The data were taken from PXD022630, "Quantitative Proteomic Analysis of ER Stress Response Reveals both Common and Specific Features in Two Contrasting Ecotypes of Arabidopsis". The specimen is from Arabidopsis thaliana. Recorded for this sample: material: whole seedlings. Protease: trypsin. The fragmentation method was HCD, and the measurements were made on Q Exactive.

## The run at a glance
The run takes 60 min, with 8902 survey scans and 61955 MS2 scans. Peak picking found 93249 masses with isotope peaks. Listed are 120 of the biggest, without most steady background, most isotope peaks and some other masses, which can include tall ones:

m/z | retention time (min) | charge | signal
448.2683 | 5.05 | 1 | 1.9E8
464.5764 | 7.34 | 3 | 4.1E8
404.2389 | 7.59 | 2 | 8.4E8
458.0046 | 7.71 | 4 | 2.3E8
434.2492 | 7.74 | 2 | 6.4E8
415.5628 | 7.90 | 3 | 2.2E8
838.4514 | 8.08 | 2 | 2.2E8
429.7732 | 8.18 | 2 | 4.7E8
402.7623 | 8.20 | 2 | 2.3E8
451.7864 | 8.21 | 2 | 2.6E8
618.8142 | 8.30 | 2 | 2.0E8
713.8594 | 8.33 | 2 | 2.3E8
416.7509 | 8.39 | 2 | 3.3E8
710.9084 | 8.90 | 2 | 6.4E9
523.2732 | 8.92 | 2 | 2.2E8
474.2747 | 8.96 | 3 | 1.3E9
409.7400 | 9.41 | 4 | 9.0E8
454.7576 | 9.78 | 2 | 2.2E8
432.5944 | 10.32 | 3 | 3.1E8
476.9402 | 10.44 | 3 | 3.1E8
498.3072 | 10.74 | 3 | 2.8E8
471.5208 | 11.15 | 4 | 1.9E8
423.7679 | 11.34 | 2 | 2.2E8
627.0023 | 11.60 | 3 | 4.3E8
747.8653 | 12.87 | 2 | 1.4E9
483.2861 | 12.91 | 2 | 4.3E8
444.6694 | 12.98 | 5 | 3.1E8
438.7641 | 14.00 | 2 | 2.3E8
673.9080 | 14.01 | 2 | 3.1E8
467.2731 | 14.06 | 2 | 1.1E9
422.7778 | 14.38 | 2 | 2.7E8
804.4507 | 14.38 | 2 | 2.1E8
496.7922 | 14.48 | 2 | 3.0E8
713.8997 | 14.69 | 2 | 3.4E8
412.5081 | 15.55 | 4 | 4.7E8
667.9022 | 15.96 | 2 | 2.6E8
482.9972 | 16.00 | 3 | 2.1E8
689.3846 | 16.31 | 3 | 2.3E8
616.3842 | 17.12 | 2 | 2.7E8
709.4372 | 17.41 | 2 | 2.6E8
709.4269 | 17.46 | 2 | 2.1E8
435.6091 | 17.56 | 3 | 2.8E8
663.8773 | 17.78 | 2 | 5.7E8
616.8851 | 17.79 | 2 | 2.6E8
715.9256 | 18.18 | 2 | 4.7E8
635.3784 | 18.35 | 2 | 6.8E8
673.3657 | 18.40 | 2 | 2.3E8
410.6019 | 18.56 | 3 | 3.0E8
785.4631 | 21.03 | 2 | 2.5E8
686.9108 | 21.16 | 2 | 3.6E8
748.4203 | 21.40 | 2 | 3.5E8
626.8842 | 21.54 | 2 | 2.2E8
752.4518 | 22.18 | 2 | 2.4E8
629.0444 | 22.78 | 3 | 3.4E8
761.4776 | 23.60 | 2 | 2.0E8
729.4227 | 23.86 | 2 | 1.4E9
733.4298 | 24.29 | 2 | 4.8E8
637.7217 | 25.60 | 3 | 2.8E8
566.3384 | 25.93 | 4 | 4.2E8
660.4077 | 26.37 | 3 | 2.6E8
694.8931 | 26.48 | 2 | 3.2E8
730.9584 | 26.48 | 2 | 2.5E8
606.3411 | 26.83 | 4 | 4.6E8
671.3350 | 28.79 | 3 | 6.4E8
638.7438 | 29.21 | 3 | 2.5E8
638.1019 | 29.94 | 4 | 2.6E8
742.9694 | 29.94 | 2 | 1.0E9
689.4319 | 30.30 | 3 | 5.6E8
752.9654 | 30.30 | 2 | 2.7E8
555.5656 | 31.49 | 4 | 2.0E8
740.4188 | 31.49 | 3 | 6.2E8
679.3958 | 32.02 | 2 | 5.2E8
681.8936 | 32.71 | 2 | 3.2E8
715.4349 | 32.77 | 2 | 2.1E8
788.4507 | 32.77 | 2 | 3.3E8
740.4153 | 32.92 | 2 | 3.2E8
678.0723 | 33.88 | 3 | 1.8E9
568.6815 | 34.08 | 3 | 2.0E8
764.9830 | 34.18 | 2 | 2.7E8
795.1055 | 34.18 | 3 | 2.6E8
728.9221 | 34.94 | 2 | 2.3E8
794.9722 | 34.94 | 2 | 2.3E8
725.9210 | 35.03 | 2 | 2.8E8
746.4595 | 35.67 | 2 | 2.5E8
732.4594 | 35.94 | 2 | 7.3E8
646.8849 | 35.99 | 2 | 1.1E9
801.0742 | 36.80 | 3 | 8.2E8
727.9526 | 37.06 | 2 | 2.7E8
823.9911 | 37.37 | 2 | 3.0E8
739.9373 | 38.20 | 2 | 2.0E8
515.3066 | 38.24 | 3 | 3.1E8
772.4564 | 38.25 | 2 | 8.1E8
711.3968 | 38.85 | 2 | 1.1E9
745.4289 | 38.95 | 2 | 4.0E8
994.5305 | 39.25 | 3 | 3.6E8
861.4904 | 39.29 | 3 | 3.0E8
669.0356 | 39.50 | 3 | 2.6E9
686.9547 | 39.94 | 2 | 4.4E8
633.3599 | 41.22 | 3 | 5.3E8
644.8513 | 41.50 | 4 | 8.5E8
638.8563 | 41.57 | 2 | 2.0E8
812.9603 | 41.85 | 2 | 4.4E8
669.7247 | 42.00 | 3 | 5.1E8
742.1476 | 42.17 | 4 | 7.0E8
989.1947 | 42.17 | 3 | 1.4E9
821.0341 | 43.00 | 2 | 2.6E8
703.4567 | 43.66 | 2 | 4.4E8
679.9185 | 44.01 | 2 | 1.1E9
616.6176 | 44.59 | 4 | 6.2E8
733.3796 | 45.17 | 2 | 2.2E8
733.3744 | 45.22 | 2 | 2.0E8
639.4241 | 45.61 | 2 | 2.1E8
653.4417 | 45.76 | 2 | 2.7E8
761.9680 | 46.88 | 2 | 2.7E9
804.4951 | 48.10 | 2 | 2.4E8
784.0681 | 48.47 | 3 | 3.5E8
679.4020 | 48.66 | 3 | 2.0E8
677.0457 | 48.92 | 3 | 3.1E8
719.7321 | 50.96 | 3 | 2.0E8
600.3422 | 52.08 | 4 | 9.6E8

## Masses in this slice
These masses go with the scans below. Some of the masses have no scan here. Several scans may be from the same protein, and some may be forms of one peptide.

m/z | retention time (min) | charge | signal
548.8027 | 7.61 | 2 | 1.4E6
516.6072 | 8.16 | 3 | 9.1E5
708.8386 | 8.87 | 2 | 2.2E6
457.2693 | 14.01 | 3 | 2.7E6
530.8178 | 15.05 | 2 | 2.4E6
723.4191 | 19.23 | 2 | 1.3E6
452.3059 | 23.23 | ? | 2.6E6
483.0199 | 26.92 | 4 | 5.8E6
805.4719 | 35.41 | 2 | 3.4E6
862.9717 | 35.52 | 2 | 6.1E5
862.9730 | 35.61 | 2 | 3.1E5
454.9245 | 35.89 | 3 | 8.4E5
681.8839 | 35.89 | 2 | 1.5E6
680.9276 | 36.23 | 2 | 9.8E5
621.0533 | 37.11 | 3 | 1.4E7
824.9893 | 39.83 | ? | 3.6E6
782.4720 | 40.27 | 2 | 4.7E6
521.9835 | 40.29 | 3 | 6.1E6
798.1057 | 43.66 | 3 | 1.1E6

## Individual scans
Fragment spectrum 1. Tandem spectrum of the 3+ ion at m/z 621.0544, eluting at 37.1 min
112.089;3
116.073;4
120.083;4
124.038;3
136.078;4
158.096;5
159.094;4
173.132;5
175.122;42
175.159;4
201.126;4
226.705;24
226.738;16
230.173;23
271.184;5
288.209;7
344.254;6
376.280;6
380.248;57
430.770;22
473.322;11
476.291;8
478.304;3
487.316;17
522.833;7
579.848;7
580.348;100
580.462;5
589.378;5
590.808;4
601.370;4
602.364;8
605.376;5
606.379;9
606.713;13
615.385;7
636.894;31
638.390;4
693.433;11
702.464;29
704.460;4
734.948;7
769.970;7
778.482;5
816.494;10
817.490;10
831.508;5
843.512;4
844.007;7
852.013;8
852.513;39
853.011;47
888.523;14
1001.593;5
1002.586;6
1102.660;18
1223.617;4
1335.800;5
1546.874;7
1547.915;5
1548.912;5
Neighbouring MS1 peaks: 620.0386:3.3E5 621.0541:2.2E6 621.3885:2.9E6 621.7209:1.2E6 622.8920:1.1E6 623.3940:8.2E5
Fragment annotation: 175.122 is y1, 288.209 is y2, 476.291 is y4, 589.378 is y5, 702.464 is y6, 817.490 is y7, 888.523 is y8, 1102.660 is y10, 380.248 is b3^2, 430.770 is b4^2, 487.316 is b5^2, 522.833 is b6^2, 580.348 is b7^2, 636.894 is b8^2, 693.433 is b9^2, 844.007 is b12^2, 158.096 is y1-NH3, 271.184 is y2-NH3, 843.512 is b4-NH3, 478.304 is b5-H2O^2, 734.948 is b10-H2O^2, 778.482 is b11-H2O^2, 615.385 is prec-NH3^3, 173.132 is int SI-CO, 201.126 is int SI, 112.089 is immonium R-NH3, 230.173 is intact tag
Top hit: [+229.1629]-GK[+229.1629]DTIADIITSIR 0.99

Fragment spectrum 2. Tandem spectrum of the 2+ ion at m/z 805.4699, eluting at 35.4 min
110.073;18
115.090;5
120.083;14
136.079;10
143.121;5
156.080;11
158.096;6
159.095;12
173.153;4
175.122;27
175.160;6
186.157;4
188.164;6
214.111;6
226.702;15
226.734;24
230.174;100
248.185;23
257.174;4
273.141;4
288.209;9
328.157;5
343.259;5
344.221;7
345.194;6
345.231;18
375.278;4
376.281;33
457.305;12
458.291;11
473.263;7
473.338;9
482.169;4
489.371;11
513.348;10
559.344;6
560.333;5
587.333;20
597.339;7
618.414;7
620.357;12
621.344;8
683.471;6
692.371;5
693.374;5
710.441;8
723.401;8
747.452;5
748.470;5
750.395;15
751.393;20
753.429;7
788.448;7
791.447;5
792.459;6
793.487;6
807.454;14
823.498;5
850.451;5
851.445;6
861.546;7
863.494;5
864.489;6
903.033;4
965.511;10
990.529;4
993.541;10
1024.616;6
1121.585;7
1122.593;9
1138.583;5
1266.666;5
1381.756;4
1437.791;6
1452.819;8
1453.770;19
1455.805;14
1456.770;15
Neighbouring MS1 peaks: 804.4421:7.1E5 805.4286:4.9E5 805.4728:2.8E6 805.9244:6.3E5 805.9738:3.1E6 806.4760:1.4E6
Fragment annotation: 376.281 is y1, 489.371 is y2, 618.414 is y3, 747.452 is y4, 345.194 is b1, 458.291 is b2, 587.333 is b3, 750.395 is b4, 863.494 is b5, 1121.585 is b7, 559.344 is a3, 136.079 is immonium Y, 230.174 is intact tag, 864.489 is b5 iso1, 1122.593 is b7 iso1
Top hit: [+229.1629]-DLEYIEELK[+229.1629] 0.99

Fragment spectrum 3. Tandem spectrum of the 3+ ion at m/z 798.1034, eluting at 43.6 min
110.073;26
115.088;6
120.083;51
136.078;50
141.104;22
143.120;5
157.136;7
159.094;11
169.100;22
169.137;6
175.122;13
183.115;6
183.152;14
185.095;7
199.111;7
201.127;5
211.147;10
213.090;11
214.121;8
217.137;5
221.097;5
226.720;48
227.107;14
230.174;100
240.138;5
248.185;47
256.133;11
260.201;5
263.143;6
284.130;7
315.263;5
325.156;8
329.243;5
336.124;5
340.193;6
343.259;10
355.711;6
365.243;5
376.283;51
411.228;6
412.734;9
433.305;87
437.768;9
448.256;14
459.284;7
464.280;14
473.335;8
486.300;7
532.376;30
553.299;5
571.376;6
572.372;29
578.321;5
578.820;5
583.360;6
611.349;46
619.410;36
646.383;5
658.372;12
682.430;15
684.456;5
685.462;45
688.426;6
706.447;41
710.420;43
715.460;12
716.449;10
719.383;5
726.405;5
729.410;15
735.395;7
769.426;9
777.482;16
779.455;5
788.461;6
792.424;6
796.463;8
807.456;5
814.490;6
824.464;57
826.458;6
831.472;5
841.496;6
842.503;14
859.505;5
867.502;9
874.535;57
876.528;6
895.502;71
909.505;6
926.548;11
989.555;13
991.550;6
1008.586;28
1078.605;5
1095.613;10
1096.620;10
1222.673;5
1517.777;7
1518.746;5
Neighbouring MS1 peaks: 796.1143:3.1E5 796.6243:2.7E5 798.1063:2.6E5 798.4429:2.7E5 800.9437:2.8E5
Fragment annotation: 376.283 is y1, 433.305 is y2, 532.376 is y3, 619.410 is y4, 706.447 is y5, 777.482 is y6, 874.535 is y7, 437.768 is y7^2, 989.555 is y8, 464.280 is b2, 611.349 is b3, 710.420 is b4, 824.464 is b5, 895.502 is b6, 1008.586 is b7, 1095.613 is b8, 1517.777 is b12, 688.426 is y5-H2O, 1078.605 is b8-NH3, 583.360 is a3, 682.430 is a4, 796.463 is a5, 867.502 is a6, 141.104 is int PA-CO, 169.100 is int PA, 183.115 is int LS-H2O, 185.095 is int DP-CO, 201.127 is int LS, 213.090 is int DP, 214.121 is int VN, 221.097 is int GY, 256.133 is int PAS, 284.130 is int DPA, 336.124 is int GYD, 120.083 is immonium F, 136.078 is immonium Y, 230.174 is intact tag, 1096.620 is b8 iso1
Top hit: [+229.1629]-FSFVNALSSGYDPASSVGK[+229.1629] as its M+1 isotope 0.99

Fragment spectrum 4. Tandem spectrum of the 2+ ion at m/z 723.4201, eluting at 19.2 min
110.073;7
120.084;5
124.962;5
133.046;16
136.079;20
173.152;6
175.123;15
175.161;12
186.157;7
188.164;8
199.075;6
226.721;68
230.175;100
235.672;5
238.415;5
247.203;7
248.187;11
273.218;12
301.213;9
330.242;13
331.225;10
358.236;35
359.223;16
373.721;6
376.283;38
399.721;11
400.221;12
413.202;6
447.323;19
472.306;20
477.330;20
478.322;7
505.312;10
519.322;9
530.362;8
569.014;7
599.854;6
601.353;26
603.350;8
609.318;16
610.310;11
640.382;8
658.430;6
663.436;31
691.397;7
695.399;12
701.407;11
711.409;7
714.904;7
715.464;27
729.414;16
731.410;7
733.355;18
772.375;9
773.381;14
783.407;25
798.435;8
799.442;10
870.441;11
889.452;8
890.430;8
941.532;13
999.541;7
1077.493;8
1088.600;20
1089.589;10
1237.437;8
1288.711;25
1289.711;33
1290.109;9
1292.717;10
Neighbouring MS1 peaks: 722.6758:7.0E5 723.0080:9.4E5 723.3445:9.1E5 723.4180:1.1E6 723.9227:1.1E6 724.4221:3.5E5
Fragment annotation: 376.283 is y1, 477.330 is y2, 663.436 is y4, 941.532 is y6, 1088.600 is y7, 358.236 is b1, 505.312 is b2, 783.407 is b4, 870.441 is b5, 330.242 is a1, 640.382 is a3, 714.904 is prec-NH3^2, 120.084 is immonium F, 136.079 is immonium Y, 230.175 is intact tag, 1089.589 is y7 iso1
Top hit: [+229.1629]-QFYDSVTK[+229.1629] 0.99
Likely interfering peptide: [+229.1629]-ELEQC[+57.0215]AESSMYSPSYR (3+), giving 175.123 is y1, 472.306 is b2, 601.353 is b3, 609.318 is y5, 729.414 is b4, 772.375 is y6, 889.452 is b5, 1077.493 is y9

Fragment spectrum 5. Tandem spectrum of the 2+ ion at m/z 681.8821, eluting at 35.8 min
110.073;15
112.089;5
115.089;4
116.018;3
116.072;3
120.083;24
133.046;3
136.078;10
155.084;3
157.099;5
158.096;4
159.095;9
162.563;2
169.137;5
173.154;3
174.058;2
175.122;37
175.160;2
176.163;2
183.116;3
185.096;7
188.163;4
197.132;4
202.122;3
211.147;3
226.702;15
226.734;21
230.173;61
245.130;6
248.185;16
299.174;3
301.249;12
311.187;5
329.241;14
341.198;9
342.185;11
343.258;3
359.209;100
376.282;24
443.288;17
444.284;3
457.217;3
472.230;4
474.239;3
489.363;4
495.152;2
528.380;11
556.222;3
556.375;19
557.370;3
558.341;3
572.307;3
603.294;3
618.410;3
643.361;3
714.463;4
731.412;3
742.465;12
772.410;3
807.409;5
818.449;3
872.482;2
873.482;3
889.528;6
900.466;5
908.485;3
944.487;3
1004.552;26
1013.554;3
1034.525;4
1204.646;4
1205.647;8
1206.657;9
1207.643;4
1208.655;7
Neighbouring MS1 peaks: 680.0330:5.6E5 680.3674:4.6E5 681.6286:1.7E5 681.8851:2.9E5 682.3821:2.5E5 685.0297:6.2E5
Fragment annotation: 175.122 is y1, 359.209 is y3, 474.239 is y4, 1034.525 is y8, 329.241 is b1, 443.288 is b2, 556.375 is b3, 742.465 is b4, 889.528 is b5, 1004.552 is b6, 158.096 is y1-NH3, 245.130 is y2-NH3, 341.198 is y3-H2O, 342.185 is y3-NH3, 457.217 is y4-NH3, 603.294 is y5-H2O, 301.249 is a1, 528.380 is a3, 714.463 is a4, 157.099 is int PS-CO, 185.096 is int PS, 112.089 is immonium R-NH3, 120.083 is immonium F, 159.095 is immonium W, 230.173 is intact tag, 444.284 is b2 iso1, 557.370 is b3 iso1
Top hit: [+229.1629]-VNLWFDPSR 0.99

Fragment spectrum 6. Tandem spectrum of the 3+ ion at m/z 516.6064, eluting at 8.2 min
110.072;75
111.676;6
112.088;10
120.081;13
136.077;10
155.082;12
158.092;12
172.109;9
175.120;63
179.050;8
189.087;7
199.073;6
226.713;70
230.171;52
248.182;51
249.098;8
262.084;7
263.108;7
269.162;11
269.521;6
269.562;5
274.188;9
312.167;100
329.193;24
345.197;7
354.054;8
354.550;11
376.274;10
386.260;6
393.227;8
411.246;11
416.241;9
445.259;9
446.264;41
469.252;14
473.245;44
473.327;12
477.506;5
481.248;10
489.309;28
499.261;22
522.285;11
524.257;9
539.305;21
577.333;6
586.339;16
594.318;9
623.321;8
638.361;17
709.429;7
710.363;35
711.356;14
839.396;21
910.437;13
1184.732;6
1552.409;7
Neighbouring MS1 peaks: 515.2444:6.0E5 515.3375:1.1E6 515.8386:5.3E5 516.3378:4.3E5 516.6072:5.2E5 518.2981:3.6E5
Fragment annotation: 175.120 is y1, 274.188 is y2, 411.246 is y3, 539.305 is y4, 638.361 is y5, 393.227 is b1, 710.363 is b4, 839.396 is b5, 910.437 is b6, 158.092 is y1-NH3, 522.285 is y4-NH3, 110.072 is immonium H, 112.088 is immonium R-NH3, 136.077 is immonium Y, 230.171 is intact tag, 711.356 is b4 iso1
Top hit: [+229.1629]-YTTDEAVQHVR 0.90

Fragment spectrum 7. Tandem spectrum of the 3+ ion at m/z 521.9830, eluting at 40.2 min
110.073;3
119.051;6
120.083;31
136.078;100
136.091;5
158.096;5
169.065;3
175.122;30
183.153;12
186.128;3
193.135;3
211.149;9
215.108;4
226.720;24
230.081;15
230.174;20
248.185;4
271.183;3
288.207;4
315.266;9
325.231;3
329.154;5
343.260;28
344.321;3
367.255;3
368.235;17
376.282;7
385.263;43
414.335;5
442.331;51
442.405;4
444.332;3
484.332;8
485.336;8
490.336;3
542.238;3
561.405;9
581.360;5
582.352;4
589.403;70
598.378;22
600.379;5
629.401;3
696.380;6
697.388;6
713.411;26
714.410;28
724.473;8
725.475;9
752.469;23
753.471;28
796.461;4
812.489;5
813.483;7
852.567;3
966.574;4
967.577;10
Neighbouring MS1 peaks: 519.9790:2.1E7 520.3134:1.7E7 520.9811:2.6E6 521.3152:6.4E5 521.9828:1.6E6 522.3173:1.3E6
Fragment annotation: 175.122 is y1, 288.207 is y2, 385.263 is y3, 193.135 is y3^2, 484.332 is y4, 598.378 is y5, 713.411 is y6, 343.260 is b1, 442.331 is b2, 589.403 is b3, 752.469 is b4, 966.574 is b6, 158.096 is y1-NH3, 271.183 is y2-NH3, 367.255 is y3-H2O, 368.235 is y3-NH3, 696.380 is y6-NH3, 315.266 is a1, 414.335 is a2, 561.405 is a3, 724.473 is a4, 183.153 is int PI-CO, 211.149 is int PI, 215.108 is int VD, 230.081 is int DN, 329.154 is int VDN, 120.083 is immonium F, 136.078 is immonium Y, 230.174 is intact tag
Top hit: [+229.1629]-IVFYVDNVPIR 0.99

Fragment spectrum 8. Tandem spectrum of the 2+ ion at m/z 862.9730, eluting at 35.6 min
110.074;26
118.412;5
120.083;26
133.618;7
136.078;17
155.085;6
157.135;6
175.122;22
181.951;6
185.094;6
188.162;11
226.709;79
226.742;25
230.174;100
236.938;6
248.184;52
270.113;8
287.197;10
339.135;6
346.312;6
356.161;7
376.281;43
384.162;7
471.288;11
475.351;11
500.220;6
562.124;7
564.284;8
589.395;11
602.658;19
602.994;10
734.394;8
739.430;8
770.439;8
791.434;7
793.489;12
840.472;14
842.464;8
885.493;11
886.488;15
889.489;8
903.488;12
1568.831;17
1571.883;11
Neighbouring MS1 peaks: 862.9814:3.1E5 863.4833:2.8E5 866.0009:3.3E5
Fragment annotation: 376.281 is y1, 739.430 is y4, 840.472 is y5, 287.197 is b1, 471.288 is b3, 770.439 is b5, 885.493 is b6, 120.083 is immonium F, 230.174 is intact tag
Top hit: [+229.1629]-GPSIWDTFSEK[+229.1629] 0.99

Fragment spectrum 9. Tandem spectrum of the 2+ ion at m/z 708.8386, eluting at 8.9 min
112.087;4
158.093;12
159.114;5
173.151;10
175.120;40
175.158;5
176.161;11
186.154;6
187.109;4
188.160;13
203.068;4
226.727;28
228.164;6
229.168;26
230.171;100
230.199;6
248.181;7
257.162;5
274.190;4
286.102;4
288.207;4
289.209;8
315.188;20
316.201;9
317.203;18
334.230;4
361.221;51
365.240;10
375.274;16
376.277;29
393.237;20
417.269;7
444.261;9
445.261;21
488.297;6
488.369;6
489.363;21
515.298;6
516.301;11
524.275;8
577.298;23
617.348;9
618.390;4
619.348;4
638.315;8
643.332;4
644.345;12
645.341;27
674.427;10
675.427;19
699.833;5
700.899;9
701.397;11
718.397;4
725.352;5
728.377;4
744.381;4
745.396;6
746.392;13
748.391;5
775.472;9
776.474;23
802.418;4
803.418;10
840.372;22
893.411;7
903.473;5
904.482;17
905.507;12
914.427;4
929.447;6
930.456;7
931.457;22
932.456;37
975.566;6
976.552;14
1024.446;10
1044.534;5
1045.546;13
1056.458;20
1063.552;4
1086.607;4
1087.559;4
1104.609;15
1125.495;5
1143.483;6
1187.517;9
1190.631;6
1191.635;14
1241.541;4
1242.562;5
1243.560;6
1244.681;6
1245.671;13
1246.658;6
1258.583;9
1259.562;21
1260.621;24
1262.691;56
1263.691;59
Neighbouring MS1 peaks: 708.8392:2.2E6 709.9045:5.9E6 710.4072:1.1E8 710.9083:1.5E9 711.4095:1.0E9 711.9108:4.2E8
Fragment annotation: 175.120 is y1, 274.190 is y2, 361.221 is y3, 577.298 is y5, 893.411 is y8, 1024.446 is y9, 393.237 is b1, 524.275 is b2, 638.315 is b3, 725.352 is b4, 840.372 is b5, 1056.458 is b7, 1143.483 is b8, 1242.562 is b9, 158.093 is y1-NH3, 257.162 is y2-NH3, 1125.495 is b8-H2O, 365.240 is a1, 699.833 is prec-H2O^2, 112.087 is immonium R-NH3, 230.171 is intact tag, 1243.560 is b9 iso1
Top hit: [+229.1629]-YMNSDTDSVR 0.90

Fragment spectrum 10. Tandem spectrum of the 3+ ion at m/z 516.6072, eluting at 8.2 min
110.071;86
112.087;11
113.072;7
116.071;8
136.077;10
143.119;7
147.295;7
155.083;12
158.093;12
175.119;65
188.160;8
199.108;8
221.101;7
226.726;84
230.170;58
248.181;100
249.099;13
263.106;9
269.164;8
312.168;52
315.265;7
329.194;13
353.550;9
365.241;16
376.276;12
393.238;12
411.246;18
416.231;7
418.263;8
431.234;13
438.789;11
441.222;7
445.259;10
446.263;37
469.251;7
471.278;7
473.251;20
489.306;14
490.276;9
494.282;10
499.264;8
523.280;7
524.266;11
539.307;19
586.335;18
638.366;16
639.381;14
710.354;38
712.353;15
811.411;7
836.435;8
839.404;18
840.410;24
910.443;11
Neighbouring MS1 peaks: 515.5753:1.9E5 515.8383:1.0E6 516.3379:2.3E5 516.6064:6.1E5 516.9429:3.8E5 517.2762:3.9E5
The same precursor as scan 6 and at about the same time. The peaks in common include scan 6's b1, b4, b5, b6, y1, y3, y4 and y5.
Fragment annotation: 175.119 is y1, 411.246 is y3, 539.307 is y4, 638.366 is y5, 393.238 is b1, 494.282 is b2, 710.354 is b4, 839.404 is b5, 910.443 is b6, 158.093 is y1-NH3, 365.241 is a1, 811.411 is a5, 110.071 is immonium H, 112.087 is immonium R-NH3, 136.077 is immonium Y, 230.170 is intact tag
Top hit: [+229.1629]-YTTDEAVQHVR 0.90

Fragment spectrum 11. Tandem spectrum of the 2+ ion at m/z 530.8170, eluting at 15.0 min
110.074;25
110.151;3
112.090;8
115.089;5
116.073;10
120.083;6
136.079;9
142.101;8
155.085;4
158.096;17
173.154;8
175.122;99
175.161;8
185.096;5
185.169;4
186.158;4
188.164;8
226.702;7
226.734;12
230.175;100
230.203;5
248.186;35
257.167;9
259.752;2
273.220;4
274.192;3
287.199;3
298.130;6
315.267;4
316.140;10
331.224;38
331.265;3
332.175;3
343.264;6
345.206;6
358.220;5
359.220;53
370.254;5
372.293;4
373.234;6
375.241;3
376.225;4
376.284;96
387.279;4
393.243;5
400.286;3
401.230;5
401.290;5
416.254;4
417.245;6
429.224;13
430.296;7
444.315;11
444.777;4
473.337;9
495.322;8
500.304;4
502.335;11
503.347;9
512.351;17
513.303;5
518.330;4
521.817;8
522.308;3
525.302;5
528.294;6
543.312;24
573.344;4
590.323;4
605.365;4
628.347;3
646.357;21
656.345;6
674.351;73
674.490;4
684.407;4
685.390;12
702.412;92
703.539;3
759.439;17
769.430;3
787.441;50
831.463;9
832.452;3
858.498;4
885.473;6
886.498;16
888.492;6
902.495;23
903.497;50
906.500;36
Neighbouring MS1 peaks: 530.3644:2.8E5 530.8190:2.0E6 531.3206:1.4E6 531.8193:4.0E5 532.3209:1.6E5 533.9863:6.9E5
Fragment annotation: 175.122 is y1, 274.192 is y2, 387.279 is y3, 518.330 is y4, 605.365 is y5, 702.412 is y6, 359.220 is b1, 543.312 is b3, 674.351 is b4, 787.441 is b5, 886.498 is b6, 158.096 is y1-NH3, 257.167 is y2-NH3, 370.254 is y3-NH3, 500.304 is y4-H2O, 684.407 is y6-H2O, 685.390 is y6-NH3, 525.302 is b3-H2O, 656.345 is b4-H2O, 769.430 is b5-H2O, 331.224 is a1, 646.357 is a4, 759.439 is a5, 521.817 is prec-H2O^2, 522.308 is prec-NH3^2, 185.096 is int PS, 298.130 is int PSM-H2O, 316.140 is int PSM, 332.175 is int SML, 429.224 is int PSML, 528.294 is int PSMLV, 112.090 is immonium R-NH3, 230.175 is intact tag
Top hit: [+229.1629]-EPSMLVR 0.95

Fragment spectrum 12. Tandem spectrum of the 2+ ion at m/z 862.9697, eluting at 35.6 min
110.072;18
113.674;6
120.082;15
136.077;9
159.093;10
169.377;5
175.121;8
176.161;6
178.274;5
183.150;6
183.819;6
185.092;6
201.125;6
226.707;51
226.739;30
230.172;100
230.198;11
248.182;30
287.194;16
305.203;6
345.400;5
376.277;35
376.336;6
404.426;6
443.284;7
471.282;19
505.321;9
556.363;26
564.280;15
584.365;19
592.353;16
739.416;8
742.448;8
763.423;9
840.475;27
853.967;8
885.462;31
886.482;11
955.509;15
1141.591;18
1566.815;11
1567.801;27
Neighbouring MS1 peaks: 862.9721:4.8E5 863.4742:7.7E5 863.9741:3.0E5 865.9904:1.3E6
The same precursor as scan 8 and at about the same time. The peaks in common include that scan's b1, b3, y1, y4 and y5.
Fragment annotation: 376.277 is y1, 505.321 is y2, 592.353 is y3, 739.416 is y4, 840.475 is y5, 955.509 is y6, 1141.591 is y7, 287.194 is b1, 471.282 is b3, 584.365 is b4, 885.462 is b6, 443.284 is a3, 556.363 is a4, 853.967 is prec-H2O^2, 120.082 is immonium F, 159.093 is immonium W, 230.172 is intact tag
Top hit: [+229.1629]-GPSIWDTFSEK[+229.1629] 0.90

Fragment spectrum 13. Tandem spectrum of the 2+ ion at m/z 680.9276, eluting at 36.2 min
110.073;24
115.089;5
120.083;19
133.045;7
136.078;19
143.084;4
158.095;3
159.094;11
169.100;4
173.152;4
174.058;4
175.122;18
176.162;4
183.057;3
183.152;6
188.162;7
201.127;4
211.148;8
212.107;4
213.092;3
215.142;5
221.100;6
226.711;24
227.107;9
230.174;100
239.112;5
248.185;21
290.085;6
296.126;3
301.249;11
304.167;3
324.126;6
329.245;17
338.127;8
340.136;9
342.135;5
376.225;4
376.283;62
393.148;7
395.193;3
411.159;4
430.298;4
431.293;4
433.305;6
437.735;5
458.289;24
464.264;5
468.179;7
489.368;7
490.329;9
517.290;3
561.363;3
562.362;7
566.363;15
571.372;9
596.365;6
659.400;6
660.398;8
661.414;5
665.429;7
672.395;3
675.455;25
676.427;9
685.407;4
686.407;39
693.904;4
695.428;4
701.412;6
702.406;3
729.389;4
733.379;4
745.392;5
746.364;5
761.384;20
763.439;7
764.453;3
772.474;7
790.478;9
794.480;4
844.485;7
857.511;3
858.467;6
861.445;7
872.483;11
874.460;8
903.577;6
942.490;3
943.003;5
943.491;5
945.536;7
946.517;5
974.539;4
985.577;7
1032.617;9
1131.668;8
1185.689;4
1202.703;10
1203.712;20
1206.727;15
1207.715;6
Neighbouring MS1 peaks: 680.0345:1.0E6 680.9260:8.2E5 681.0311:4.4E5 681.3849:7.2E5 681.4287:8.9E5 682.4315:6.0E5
Fragment annotation: 376.283 is y1, 489.368 is y2, 675.455 is y3, 790.478 is y4, 903.577 is y5, 1032.617 is y6, 329.245 is b1, 458.289 is b2, 571.372 is b3, 686.407 is b4, 872.483 is b5, 985.577 is b6, 772.474 is y4-H2O, 301.249 is a1, 430.298 is a2, 844.485 is a5, 159.094 is immonium W, 230.174 is intact tag
Top hit: [+229.1629]-VEIDWIK[+229.1629] 0.99

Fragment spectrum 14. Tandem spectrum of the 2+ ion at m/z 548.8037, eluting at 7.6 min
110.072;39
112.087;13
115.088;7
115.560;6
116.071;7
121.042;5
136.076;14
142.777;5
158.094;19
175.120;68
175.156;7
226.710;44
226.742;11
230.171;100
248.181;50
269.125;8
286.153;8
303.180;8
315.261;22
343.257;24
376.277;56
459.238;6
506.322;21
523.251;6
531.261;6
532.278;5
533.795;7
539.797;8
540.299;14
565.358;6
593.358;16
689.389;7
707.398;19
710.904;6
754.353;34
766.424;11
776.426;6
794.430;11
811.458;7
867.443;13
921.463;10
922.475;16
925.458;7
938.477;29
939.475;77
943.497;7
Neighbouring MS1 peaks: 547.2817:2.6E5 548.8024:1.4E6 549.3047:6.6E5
Fragment annotation: 175.120 is y1, 303.180 is y2, 754.353 is y6, 343.257 is b1, 506.322 is b2, 593.358 is b3, 707.398 is b4, 794.430 is b5, 158.094 is y1-NH3, 286.153 is y2-NH3, 689.389 is b4-H2O, 776.426 is b5-H2O, 315.261 is a1, 565.358 is a3, 539.797 is prec-H2O^2, 112.087 is immonium R-NH3, 136.076 is immonium Y, 230.171 is intact tag
Top hit: [+229.1629]-IYSNSQR 0.99

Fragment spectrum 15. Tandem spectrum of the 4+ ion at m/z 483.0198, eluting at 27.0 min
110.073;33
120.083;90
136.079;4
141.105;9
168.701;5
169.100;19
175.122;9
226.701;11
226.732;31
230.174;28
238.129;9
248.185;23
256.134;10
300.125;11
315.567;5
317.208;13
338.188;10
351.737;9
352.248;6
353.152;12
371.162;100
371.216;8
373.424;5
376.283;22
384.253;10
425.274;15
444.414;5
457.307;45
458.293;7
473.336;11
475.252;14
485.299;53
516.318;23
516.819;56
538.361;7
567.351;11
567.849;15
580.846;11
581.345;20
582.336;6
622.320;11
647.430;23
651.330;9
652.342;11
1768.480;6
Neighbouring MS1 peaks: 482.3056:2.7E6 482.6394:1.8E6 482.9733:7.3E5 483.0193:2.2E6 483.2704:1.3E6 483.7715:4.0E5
Fragment annotation: 175.122 is y1, 338.188 is y2, 475.252 is y3, 238.129 is y3^2, 622.320 is y4, 351.737 is b2^2, 516.318 is b5^2, 580.846 is b6^2, 110.073 is immonium H, 120.083 is immonium F, 136.079 is immonium Y, 230.174 is intact tag
Top hit: [+229.1629]-K[+229.1629]DITDEFFHYR 0.99

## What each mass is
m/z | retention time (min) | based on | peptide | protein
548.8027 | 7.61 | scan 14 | [+229.1629]-IYSNSQR | rps8
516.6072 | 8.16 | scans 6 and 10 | [+229.1629]-YTTDEAVQHVR | GLDH
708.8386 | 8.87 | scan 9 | [+229.1629]-YMNSDTDSVR | XTH7
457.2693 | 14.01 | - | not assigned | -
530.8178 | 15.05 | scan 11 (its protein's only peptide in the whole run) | [+229.1629]-EPSMLVR | At1g12760 (or a close relative) (rests on one peptide)
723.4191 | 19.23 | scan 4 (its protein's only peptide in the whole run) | [+229.1629]-QFYDSVTK[+229.1629] | MLO1 (rests on one peptide)
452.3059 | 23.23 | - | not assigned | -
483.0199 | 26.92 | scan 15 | [+229.1629]-K[+229.1629]DITDEFFHYR | GLDH
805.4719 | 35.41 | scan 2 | [+229.1629]-DLEYIEELK[+229.1629] | GLDH
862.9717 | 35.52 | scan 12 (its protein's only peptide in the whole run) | [+229.1629]-GPSIWDTFSEK[+229.1629] | BGLU13 (or a close relative) (rests on one peptide)
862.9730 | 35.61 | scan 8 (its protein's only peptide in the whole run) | [+229.1629]-GPSIWDTFSEK[+229.1629] | BGLU13 (or a close relative) (rests on one peptide)
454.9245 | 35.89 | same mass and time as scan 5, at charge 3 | [+229.1629]-VNLWFDPSR | XTH7
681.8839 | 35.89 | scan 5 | [+229.1629]-VNLWFDPSR | XTH7
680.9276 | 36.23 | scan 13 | [+229.1629]-VEIDWIK[+229.1629] | At1g17350
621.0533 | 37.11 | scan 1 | [+229.1629]-GK[+229.1629]DTIADIITSIR | rps8
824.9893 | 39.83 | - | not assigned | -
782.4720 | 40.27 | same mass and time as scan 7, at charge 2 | [+229.1629]-IVFYVDNVPIR | XTH7
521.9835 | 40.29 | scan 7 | [+229.1629]-IVFYVDNVPIR | XTH7
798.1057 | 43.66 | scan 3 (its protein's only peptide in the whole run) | [+229.1629]-FSFVNALSSGYDPASSVGK[+229.1629] as its M+1 isotope | ETG1 (rests on one peptide)

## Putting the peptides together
- Scans 1 and 14: 2 peptides of Small ribosomal subunit protein uS8c (rps8, P56801). These scans cover residues 2-14 and 89-95 of its 134 residues.
- Scans 2, 6, 10 and 15: 3 peptides of L-galactono-1,4-lactone dehydrogenase, mitochondrial (GLDH, Q9SU56). These scans cover residues 350-360, 463-471 and 527-537 of its 610 residues.
- Scans 5, 7 and 9: 3 peptides of Probable xyloglucan endotransglucosylase/hydrolase protein 7 (XTH7, Q8LER3). These scans cover residues 98-107, 141-149 and 163-173 of its 293 residues.